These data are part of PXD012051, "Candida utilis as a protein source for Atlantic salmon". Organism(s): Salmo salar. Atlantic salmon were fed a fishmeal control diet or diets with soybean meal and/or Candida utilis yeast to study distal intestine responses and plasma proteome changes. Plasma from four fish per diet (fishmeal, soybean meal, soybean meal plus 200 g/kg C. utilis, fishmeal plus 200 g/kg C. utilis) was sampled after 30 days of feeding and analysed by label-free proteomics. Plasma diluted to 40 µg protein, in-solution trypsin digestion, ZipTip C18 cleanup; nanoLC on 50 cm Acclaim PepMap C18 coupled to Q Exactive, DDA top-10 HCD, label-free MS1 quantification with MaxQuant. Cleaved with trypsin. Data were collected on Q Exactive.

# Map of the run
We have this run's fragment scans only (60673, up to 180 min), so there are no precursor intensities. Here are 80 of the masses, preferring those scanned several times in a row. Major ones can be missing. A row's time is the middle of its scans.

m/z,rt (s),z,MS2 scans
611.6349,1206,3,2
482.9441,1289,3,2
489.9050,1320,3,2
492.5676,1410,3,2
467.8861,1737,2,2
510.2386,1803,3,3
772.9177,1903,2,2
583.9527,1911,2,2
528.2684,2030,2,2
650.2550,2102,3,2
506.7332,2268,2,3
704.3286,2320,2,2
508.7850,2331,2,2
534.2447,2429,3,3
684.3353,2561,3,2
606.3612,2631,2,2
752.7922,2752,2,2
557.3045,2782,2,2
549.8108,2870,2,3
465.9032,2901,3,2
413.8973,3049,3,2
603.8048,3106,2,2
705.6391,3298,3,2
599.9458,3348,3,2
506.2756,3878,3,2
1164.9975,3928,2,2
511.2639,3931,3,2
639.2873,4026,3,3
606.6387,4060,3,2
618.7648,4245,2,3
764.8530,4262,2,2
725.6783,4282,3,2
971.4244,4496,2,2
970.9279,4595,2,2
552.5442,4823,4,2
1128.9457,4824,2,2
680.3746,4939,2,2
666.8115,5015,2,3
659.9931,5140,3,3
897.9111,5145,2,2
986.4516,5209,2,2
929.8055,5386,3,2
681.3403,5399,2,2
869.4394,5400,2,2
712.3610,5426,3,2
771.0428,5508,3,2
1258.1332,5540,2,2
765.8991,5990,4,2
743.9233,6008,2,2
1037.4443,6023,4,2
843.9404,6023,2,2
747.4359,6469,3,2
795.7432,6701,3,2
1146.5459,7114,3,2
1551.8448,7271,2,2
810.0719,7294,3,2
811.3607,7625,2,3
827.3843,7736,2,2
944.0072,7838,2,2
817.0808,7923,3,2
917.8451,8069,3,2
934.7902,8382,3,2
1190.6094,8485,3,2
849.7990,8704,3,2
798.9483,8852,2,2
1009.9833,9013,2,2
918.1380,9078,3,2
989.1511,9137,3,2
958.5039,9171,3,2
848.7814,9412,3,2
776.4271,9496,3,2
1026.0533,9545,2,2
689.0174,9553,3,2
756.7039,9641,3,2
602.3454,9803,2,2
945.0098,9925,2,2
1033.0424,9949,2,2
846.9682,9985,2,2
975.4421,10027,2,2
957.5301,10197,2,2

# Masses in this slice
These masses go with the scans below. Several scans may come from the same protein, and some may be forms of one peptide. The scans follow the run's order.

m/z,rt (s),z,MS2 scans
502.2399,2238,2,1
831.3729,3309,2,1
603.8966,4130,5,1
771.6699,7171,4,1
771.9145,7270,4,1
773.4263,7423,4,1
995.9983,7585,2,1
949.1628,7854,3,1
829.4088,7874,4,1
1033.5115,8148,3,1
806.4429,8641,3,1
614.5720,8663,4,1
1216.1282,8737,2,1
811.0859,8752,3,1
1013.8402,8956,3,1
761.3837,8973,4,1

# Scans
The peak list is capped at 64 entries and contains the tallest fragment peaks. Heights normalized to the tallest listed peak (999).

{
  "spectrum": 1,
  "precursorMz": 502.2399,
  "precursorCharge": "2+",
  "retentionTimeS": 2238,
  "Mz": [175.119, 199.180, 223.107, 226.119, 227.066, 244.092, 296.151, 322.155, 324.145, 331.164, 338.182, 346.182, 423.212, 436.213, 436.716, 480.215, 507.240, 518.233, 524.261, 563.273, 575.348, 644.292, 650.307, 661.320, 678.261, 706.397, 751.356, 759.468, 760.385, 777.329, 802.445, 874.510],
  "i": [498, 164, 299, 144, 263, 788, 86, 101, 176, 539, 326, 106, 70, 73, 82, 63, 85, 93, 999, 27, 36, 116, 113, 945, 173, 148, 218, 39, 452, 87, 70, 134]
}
Ion assignments: 175.119 is y1, 227.066 is b2-NH3, 244.092 is b2, 296.151 is HW-CO internal, 324.145 is HW internal, 331.164 is y4^2, 338.182 is y2, 423.212 is VHW internal, 436.213 is y6-NH3^2, 436.716 is y6-NH3^2 13C, 480.215 is b4, 507.240 is y3-NH3, 524.261 is y3, 644.292 is y4-NH3, 661.320 is y4, 760.385 is y5
First choice: DQVHWYR, secure, 99%

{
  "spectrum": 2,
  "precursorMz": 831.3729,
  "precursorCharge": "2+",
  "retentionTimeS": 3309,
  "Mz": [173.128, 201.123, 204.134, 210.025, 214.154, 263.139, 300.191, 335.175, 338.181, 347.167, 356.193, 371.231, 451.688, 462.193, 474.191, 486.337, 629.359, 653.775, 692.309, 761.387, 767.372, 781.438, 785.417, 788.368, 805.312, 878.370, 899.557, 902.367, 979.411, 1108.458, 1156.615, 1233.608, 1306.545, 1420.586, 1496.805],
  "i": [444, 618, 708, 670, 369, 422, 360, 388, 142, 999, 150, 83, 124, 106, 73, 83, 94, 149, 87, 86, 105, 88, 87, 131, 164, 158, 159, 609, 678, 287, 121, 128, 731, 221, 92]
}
Ion assignments: 214.154 is a2, 338.181 is b3-H2O, 347.167 is y3, 356.193 is b3, 462.193 is y4, 653.775 is y12^2, 692.309 is y6, 767.372 is b7-NH3, 878.370 is y8, 979.411 is y9, 1108.458 is y10, 1306.545 is y12, 1420.586 is y13
First choice: QLNPTETGEMVDGDR, secure, 99%

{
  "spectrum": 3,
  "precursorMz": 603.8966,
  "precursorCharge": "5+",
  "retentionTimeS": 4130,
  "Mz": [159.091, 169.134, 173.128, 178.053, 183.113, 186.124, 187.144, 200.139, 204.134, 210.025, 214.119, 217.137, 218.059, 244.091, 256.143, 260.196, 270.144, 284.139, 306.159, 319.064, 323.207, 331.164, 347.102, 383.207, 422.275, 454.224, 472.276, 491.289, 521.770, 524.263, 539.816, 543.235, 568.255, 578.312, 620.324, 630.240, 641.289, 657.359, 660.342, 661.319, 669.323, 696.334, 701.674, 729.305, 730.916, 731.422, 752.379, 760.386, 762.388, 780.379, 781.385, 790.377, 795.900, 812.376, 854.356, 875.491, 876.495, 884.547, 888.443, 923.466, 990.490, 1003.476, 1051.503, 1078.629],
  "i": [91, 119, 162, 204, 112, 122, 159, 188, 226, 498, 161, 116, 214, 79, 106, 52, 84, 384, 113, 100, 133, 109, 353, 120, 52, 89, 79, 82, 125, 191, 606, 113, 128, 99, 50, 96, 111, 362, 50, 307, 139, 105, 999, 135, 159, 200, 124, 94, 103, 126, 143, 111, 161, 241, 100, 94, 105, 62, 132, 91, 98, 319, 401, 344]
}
Against scan 1, this peptide measures about 2011.98 Da heavier. The peaks in common include that scan's y3, y4, y4^2 and y5.
Ion assignments: 159.091 is Imm-W, 186.124 is a2, 214.119 is b2, 331.164 is y4^2, 524.263 is y3, 661.319 is y4, 669.323 is b7-H2O, 760.386 is y5, 888.443 is y6, 1003.476 is y7, 1051.503 is y16^2
First choice: VNEGSTVNLPC(cam)ERPPFSKDQVHWYR, probable, 90%

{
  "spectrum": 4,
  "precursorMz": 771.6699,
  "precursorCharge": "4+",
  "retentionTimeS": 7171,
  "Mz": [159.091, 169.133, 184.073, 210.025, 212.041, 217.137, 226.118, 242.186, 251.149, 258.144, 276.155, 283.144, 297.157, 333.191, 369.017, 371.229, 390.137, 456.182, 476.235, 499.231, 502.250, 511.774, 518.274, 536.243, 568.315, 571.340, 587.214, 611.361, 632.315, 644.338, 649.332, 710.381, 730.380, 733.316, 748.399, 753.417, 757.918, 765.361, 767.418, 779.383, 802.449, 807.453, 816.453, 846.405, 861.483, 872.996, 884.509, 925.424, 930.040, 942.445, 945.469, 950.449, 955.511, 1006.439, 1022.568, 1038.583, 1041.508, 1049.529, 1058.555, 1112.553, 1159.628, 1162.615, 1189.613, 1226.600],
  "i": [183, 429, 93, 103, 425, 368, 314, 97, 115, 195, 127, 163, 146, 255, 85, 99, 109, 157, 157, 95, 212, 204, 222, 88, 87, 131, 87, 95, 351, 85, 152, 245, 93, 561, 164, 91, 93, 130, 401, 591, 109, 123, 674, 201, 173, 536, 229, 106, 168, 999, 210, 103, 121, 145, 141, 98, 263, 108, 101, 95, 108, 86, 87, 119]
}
Ion assignments: 159.091 is Imm-W, 242.186 is b2, 258.144 is KE internal, 333.191 is y2, 371.229 is b3, 518.274 is y4, 536.243 is PAHTE internal, 632.315 is y5, 649.332 is PAHTEL internal, 710.381 is b13^2, 757.918 is b14-H2O^2, 767.418 is prec-NH3^4, 779.383 is y6, 807.453 is b15-H2O^2, 816.453 is b15^2, 872.996 is b16^2, 884.509 is b8, 925.424 is y7-NH3, 942.445 is y7, 1041.508 is y8, 1112.553 is y9, 1226.600 is y10
First choice: IKELVDSVPAHTELVLLNAVYFNGQWK, secure, 99%

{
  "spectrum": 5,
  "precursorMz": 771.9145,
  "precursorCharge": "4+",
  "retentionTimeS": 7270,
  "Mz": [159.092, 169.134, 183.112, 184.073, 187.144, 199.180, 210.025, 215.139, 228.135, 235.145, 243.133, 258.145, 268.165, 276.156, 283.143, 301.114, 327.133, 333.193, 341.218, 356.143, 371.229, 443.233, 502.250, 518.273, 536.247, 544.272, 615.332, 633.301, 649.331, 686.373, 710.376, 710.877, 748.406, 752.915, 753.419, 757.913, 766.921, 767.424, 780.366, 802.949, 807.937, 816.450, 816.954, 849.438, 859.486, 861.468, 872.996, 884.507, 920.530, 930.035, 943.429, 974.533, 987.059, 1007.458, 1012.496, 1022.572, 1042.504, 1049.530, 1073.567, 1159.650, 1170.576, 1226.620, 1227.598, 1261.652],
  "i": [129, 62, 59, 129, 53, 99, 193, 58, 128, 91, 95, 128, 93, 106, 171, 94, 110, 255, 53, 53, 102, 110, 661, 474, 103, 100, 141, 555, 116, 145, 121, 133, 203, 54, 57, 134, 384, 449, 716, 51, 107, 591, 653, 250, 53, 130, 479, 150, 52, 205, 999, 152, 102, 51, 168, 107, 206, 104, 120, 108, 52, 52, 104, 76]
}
Relative to scan 4, the neutral mass is about 0.98 Da heavier. Recurring here: that scan's b3, b8, b13^2, b15^2, b16^2, y2 and y4. Shifted by that mass: that scan's y5 to 633.301, y6 to 780.366, y7 to 943.429, y8 to 1042.504, y10 to 1227.598.
Ion assignments: 159.092 is Imm-W, 215.139 is EL-CO internal, 228.135 is LN internal, 243.133 is EL internal, 258.145 is KE internal, 268.165 is VPA internal, 301.114 is N(deam)GQ internal, 333.193 is y2, 341.218 is LLN internal, 371.229 is b3, 518.273 is y4, 536.247 is PAHTE internal, 633.301 is y5, 649.331 is PAHTEL internal, 710.376 is b13^2, 710.877 is b13^2 13C, 757.913 is b14-H2O^2, 766.921 is b14^2, 767.424 is prec-H2O^4, 780.366 is y6, 807.937 is b15-NH3^2, 816.450 is b15^2, 816.954 is b15^2 13C, 872.996 is b16^2, 884.507 is b8, 920.530 is b17-H2O^2, 943.429 is y7, 1042.504 is y8, 1227.598 is y10
First choice: IKELVDSVPAHTELVLLNAVYFN(deam)GQWK, secure, 98%

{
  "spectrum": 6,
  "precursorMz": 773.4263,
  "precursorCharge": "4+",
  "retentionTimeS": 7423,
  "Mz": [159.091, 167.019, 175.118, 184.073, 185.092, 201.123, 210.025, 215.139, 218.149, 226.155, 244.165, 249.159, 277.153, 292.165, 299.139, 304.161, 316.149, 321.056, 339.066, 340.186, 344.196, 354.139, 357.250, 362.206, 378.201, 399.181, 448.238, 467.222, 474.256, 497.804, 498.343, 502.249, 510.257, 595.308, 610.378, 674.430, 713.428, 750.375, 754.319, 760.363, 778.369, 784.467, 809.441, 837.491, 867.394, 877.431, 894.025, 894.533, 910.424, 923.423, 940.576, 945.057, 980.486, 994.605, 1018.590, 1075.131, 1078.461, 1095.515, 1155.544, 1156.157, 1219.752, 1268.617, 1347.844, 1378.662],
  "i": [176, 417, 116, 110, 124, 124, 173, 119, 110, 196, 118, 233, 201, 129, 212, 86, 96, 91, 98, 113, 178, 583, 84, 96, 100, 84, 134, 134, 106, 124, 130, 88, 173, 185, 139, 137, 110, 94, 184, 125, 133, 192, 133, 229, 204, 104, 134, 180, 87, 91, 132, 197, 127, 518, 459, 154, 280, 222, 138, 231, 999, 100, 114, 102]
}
Ion assignments: 175.118 is y1, 185.092 is b2-CH4SO, 316.149 is DSL internal, 344.196 is IFT-H2O internal, 362.206 is IFT internal, 378.201 is TLY internal, 497.804 is y9^2, 498.343 is y4, 610.378 is y11^2, 674.430 is y12^2, 713.428 is y6, 760.363 is b7-H2O, 778.369 is b7, 784.467 is y7, 837.491 is y14^2, 877.431 is b8-CH4SO, 894.025 is y15^2, 894.533 is y15^2 13C, 923.423 is b8-H2O, 994.605 is y9, 1156.157 is y19^2, 1219.752 is y11, 1347.844 is y12
First choice: M(ox)TTDSLIYIFTLYYKPKPLANTPLIR via the M+2 peak, probable, 90%

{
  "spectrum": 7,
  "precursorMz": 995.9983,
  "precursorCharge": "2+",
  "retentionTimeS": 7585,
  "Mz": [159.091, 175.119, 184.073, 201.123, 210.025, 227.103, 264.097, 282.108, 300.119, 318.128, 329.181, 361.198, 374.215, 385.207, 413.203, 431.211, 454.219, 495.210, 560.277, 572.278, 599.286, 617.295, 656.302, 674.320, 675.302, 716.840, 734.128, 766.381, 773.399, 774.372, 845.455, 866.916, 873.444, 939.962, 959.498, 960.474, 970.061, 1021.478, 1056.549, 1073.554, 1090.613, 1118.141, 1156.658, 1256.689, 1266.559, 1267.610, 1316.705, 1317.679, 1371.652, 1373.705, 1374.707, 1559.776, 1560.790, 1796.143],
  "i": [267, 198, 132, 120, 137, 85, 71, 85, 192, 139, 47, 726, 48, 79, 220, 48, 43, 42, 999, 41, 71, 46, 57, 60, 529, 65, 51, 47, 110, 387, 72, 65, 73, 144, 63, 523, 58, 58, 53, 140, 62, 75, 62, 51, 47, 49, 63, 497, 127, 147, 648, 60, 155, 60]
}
Ion assignments: 159.091 is Imm-W, 175.119 is y1, 201.123 is SL internal, 300.119 is b3-H2O, 318.128 is b3, 374.215 is y3, 413.203 is b4-H2O, 431.211 is b4, 560.277 is y5, 599.286 is b5-H2O, 617.295 is b5, 656.302 is b6-H2O, 674.320 is b6, 675.302 is y6, 774.372 is y7, 873.444 is y8, 960.474 is y9, 1056.549 is y10-NH3, 1073.554 is y10, 1316.705 is b12, 1317.679 is y12, 1374.707 is y13, 1560.790 is y14
First choice: ETSLWGPFLSVVN(deam)GEQAR, secure, 99%

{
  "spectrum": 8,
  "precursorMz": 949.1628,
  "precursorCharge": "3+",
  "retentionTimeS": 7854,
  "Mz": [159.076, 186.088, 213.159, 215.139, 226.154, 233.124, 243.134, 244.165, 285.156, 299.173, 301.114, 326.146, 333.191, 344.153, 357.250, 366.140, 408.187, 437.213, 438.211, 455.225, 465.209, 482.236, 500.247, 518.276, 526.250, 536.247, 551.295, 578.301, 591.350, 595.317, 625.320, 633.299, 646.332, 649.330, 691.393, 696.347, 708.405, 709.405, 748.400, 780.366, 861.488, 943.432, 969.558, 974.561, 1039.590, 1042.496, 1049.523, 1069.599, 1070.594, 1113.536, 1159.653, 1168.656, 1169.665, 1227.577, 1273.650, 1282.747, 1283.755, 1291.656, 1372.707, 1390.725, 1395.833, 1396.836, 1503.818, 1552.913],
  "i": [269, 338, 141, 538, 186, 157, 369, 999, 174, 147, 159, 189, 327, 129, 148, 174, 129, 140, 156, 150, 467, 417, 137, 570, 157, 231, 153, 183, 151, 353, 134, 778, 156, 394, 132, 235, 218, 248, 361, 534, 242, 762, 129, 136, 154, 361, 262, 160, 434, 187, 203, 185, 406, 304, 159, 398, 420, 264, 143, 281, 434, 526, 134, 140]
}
Ion assignments: 215.139 is a2, 243.134 is b2, 285.156 is NAV internal, 299.173 is LNA internal, 301.114 is N(deam)GQ internal, 333.191 is y2, 518.276 is y4, 526.250 is b5-H2O, 536.247 is PAHTE internal, 625.320 is b6-H2O, 633.299 is y5, 646.332 is b12^2, 649.330 is PAHTEL internal, 780.366 is y6, 943.432 is y7, 1042.496 is y8, 1049.523 is b10, 1113.536 is y9, 1227.577 is y10, 1273.650 is b12-H2O, 1291.656 is b12, 1372.707 is b13-H2O, 1390.725 is b13, 1503.818 is b14
First choice: ELVDSVPAHTELVLLNAVYFN(deam)GQWK via the M+2 peak, probable, 90%

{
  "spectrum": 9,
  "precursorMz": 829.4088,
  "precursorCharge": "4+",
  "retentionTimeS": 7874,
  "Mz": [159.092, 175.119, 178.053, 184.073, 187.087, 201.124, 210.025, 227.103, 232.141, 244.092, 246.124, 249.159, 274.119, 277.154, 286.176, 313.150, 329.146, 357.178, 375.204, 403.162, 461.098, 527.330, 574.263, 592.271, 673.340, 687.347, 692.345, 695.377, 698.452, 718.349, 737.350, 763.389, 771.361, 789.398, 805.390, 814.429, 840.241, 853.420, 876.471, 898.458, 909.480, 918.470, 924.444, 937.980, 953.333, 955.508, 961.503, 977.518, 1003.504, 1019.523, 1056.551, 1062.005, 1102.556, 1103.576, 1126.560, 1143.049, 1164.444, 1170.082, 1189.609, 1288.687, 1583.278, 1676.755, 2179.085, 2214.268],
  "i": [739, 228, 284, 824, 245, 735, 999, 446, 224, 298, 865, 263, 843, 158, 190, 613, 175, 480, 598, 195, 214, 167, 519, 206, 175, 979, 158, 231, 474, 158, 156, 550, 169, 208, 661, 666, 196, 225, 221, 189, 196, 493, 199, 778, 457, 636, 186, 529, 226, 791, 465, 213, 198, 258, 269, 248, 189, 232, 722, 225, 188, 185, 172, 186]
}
Ion assignments: 159.092 is Imm-W, 246.124 is a2, 274.119 is b2, 313.150 is SQP internal, 357.178 is LNE internal, 375.204 is y3, 403.162 is b3, 718.349 is y6, 805.390 is y7, 918.470 is y8, 1126.560 is y10, 1170.082 is y20^2
First choice: SWEAMLKESLNEFSMKLYAHLSQSQPMK via the M+1 peak, probable, 90%

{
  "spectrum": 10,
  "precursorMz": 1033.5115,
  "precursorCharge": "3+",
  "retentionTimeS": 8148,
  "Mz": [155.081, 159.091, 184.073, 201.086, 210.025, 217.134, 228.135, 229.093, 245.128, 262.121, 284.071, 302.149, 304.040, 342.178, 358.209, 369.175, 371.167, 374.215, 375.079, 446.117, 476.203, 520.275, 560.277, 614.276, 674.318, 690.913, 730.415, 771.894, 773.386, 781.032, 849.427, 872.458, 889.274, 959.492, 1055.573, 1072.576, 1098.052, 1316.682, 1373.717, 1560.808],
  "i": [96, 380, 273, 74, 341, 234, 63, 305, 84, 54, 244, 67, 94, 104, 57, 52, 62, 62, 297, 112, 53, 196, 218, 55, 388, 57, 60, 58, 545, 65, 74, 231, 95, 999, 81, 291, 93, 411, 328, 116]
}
Ion assignments: 155.081 is GP internal, 159.091 is Imm-W, 217.134 is PF-CO internal, 228.135 is NI internal, 229.093 is b2, 245.128 is PF internal, 302.149 is GPF internal, 342.178 is b3, 374.215 is y3, 560.277 is y5, 674.318 is y6, 771.894 is y14-NH3^2, 773.386 is y7, 872.458 is y8, 959.492 is y9, 1072.576 is y10, 1316.682 is y12, 1373.717 is y13
First choice: NNIDFTFEKETSLWGPFLSVVNGEQAR, probable, 90%

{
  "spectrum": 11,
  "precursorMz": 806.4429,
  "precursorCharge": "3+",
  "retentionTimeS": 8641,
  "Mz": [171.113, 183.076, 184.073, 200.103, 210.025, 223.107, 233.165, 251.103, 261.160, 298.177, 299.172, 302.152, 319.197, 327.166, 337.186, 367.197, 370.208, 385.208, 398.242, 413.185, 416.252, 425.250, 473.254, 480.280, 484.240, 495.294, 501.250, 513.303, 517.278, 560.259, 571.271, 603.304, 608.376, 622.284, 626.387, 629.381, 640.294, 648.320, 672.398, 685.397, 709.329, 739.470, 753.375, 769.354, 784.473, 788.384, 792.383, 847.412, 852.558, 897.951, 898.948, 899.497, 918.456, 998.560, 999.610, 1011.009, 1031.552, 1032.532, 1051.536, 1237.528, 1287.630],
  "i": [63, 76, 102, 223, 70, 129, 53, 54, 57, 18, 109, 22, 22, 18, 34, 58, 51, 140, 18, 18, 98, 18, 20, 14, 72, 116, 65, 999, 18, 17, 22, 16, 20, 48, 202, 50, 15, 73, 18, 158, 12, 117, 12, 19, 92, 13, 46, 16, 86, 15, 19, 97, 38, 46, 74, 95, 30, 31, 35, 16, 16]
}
Ion assignments: 171.113 is VA internal, 183.076 is b2-NH3, 200.103 is b2, 233.165 is LF-CO internal, 261.160 is LF internal, 298.177 is PLS internal, 299.172 is b3, 302.152 is VAM internal, 319.197 is y3, 367.197 is PPTA internal, 370.208 is b4, 398.242 is y4-H2O, 416.252 is y4, 473.254 is a5, 484.240 is PLSGE internal, 495.294 is y5-H2O, 501.250 is b5, 513.303 is y5, 571.271 is PLSGES internal, 608.376 is y6-H2O, 626.387 is y6, 648.320 is b6, 739.470 is y7, 852.558 is y8
First choice: AQVAMFPLSGESSLFILLPPTAK, secure, 99%

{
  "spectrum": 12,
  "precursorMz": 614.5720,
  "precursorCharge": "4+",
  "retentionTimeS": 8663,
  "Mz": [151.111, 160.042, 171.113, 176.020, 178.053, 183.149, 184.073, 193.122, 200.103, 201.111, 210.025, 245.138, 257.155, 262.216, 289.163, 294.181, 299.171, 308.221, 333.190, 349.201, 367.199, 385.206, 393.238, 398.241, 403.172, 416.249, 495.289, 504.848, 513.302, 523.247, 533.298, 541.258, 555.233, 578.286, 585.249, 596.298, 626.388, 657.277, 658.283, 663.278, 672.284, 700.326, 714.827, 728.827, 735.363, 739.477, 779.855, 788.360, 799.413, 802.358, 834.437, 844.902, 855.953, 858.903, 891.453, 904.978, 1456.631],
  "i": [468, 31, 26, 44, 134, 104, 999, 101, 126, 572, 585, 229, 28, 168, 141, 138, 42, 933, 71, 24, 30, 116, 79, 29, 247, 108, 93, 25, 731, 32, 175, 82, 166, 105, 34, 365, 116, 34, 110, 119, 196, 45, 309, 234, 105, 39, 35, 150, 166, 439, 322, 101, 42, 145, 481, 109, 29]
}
Ion assignments: 200.103 is b2, 257.155 is y5^2, 299.171 is b3, 398.241 is y4-H2O, 416.249 is y4, 495.289 is y5-H2O, 513.302 is y5, 626.388 is y6, 739.477 is y7, 799.413 is y15^2, 855.953 is y16^2, 1456.631 is b14
First choice: AQVAMFPLSGESSLFILLPPTAK, carrying a calcium ion in place of two protons (+37.947 Da) at an undetermined site, uncertain, 40%

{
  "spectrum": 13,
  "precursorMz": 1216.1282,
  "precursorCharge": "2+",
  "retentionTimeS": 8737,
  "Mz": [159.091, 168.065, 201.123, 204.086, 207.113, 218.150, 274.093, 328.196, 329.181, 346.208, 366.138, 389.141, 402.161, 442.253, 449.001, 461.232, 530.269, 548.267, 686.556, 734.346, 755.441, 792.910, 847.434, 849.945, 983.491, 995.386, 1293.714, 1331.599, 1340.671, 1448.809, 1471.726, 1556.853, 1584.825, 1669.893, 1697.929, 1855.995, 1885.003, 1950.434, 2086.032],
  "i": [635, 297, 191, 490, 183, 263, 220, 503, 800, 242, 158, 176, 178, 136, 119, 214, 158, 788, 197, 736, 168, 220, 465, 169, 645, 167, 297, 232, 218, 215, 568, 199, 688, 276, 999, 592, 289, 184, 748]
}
Ion assignments: 159.091 is Imm-W, 201.123 is y2-NH3, 207.113 is a2, 218.150 is y2, 328.196 is y3-H2O, 329.181 is y3-NH3, 346.208 is y3, 402.161 is SDQA internal, 461.232 is y4, 548.267 is y5, 734.346 is y6, 792.910 is b14^2, 847.434 is y7, 983.491 is b9, 1471.726 is b13, 1584.825 is b14, 1697.929 is b15, 2086.032 is b18
First choice: SFSSFSALRPFLMILWSDQAK, probable, 90%

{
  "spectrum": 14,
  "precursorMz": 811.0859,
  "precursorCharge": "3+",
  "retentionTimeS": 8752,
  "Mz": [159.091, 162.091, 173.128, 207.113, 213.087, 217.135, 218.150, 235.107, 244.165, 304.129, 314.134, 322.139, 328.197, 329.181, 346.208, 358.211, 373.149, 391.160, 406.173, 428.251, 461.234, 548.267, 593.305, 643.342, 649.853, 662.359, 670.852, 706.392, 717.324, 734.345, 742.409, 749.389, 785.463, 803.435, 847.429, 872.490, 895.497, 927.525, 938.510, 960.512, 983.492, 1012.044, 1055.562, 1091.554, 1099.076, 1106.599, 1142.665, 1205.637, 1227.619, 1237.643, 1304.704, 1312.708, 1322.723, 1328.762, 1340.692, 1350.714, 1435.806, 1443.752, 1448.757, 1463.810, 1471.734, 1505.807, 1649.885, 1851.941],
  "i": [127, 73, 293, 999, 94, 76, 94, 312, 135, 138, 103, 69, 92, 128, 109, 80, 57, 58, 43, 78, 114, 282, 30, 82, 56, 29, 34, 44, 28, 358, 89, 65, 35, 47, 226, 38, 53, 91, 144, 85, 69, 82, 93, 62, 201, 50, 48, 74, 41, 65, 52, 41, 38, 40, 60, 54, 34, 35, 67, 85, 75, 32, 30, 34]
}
The same neutral mass as scan 13, at another charge and at about the same time. Recurring here: scan 13's b9, b13, y2, y3, y4, y5, y6 and y7.
Ion assignments: 159.091 is Imm-W, 207.113 is a2, 218.150 is y2, 235.107 is b2, 304.129 is b3-H2O, 322.139 is b3, 328.197 is y3-H2O, 329.181 is y3-NH3, 346.208 is y3, 358.211 is PFL internal, 391.160 is b4-H2O, 461.234 is y4, 548.267 is y5, 670.852 is b12^2, 717.324 is y6-NH3, 734.345 is y6, 847.429 is y7, 938.510 is y16^2, 960.512 is y8, 983.492 is b9, 1012.044 is y17^2, 1055.562 is y18^2, 1091.554 is y9, 1099.076 is y19^2, 1227.619 is b11, 1312.708 is a12, 1340.692 is b12, 1443.752 is a13, 1448.757 is y12, 1471.734 is b13
First choice: SFSSFSALRPFLMILWSDQAK, secure, 99%

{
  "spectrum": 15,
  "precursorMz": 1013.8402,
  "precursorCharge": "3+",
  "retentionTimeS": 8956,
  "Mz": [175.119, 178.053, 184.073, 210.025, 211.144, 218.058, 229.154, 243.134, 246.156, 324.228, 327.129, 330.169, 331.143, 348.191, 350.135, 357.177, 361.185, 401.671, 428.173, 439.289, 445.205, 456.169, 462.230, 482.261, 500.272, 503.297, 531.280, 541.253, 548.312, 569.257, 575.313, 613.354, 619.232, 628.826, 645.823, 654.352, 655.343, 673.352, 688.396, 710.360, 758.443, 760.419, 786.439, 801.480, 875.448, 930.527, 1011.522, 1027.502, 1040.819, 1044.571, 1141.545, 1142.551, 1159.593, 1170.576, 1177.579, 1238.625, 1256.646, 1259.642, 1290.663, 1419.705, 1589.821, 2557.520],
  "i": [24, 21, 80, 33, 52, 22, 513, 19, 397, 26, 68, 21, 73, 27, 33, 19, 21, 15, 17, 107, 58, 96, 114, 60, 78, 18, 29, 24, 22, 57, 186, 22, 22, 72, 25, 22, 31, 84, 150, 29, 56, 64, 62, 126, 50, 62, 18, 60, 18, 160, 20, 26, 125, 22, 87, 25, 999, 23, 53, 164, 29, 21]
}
Ion assignments: 175.119 is y1, 218.058 is C(cam)G internal, 243.134 is EL internal, 246.156 is y2, 327.129 is PDN internal, 331.143 is LC(cam)G internal, 350.135 is FDS internal, 357.177 is NEL internal, 361.185 is y3, 445.205 is y4-NH3, 456.169 is PDNE internal, 462.230 is y4, 482.261 is b5-H2O, 500.272 is b5, 569.257 is PDNEL internal, 575.313 is y5, 613.354 is b6, 628.826 is y11^2, 688.396 is y6, 710.360 is y12^2, 760.419 is b7, 801.480 is y7, 875.448 is b8, 930.527 is y8, 1044.571 is y9, 1142.551 is y10-NH3, 1159.593 is y10, 1177.579 is b11, 1238.625 is y11-H2O, 1256.646 is y11, 1290.663 is b12, 1419.705 is y12, 1589.821 is y14
First choice: IGLSELFDSTNLC(cam)GLYPDNELLLTDAR, secure, 99%

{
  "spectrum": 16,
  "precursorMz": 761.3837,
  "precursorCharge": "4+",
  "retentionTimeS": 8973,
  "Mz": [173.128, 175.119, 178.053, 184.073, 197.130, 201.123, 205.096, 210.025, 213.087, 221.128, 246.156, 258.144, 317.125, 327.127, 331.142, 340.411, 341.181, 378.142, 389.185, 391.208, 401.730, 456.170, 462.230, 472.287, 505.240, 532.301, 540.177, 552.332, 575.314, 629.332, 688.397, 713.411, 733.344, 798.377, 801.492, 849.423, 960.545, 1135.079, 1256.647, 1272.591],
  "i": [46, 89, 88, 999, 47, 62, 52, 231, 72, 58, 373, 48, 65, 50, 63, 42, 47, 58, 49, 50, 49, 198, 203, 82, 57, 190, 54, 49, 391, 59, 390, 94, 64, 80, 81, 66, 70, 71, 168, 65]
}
Ion assignments: 175.119 is y1, 246.156 is y2, 258.144 is GLS internal, 327.127 is PDN internal, 331.142 is LC(cam)G internal, 456.170 is PDNE internal, 462.230 is y4, 575.314 is y5, 688.397 is y6, 1256.647 is y11
First choice: IGLSELFDSTNLC(cam)GLYPDNELLLTDAR via the M+3 peak, probable, 85%

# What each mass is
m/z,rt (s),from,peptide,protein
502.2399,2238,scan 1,DQVHWYR,Plasma protease C1 inhibitor (A0A1S3RGH0)
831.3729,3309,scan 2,QLNPTETGEMVDGDR,Plasma protease C1 inhibitor (A0A1S3RGH0)
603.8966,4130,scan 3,VNEGSTVNLPC(cam)ERPPFSKDQVHWYR,Plasma protease C1 inhibitor (A0A1S3RGH0)
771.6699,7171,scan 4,IKELVDSVPAHTELVLLNAVYFNGQWK,Plasma protease C1 inhibitor (A0A1S3RGH0)
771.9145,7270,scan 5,IKELVDSVPAHTELVLLNAVYFN(deam)GQWK,Plasma protease C1 inhibitor (A0A1S3RGH0)
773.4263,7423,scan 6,M(ox)TTDSLIYIFTLYYKPKPLANTPLIR via the M+2 peak,Zona pellucida sperm-binding protein 3 (A0A1S3KPB9)
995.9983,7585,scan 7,ETSLWGPFLSVVN(deam)GEQAR,TCO2
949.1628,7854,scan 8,ELVDSVPAHTELVLLNAVYFN(deam)GQWK via the M+2 peak,Plasma protease C1 inhibitor (A0A1S3RGH0)
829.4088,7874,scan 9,SWEAMLKESLNEFSMKLYAHLSQSQPMK via the M+1 peak,Plasma protease C1 inhibitor (A0A1S3RGH0)
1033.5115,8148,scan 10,NNIDFTFEKETSLWGPFLSVVNGEQAR,TCO2
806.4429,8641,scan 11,AQVAMFPLSGESSLFILLPPTAK,Plasma protease C1 inhibitor (A0A1S3RGH0)
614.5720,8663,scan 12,AQVAMFPLSGESSLFILLPPTAK + a calcium ion in place of two protons (+37.947 Da) (site open) (only a guess),"Plasma protease C1 inhibitor (A0A1S3RGH0), if the peptide is right"
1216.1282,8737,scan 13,SFSSFSALRPFLMILWSDQAK,Plasma protease C1 inhibitor (A0A1S3RGH0)
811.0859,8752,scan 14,SFSSFSALRPFLMILWSDQAK,Plasma protease C1 inhibitor (A0A1S3RGH0)
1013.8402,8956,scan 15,IGLSELFDSTNLC(cam)GLYPDNELLLTDAR,Plasma protease C1 inhibitor (A0A1S3RGH0)
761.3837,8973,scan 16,IGLSELFDSTNLC(cam)GLYPDNELLLTDAR via the M+3 peak,Plasma protease C1 inhibitor (A0A1S3RGH0)

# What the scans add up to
- Scans 1, 2, 3, 4, 5, 8, 9, 11, 13, 14, 15 and 16: 9 peptides of Plasma protease C1 inhibitor (LOC106602690, A0A1S3RGH0). These scans cover residues 121-145, 157-171, 247-274, 386-412, 454-476, 529-555 and 580-600 of its 611 residues. Scan 12 may belong here too.
- Scans 7 and 10: 2 peptides of Transcobalamin-2 (TCO2, C0H8M3). These scans cover residues 362-388 of its 426 residues.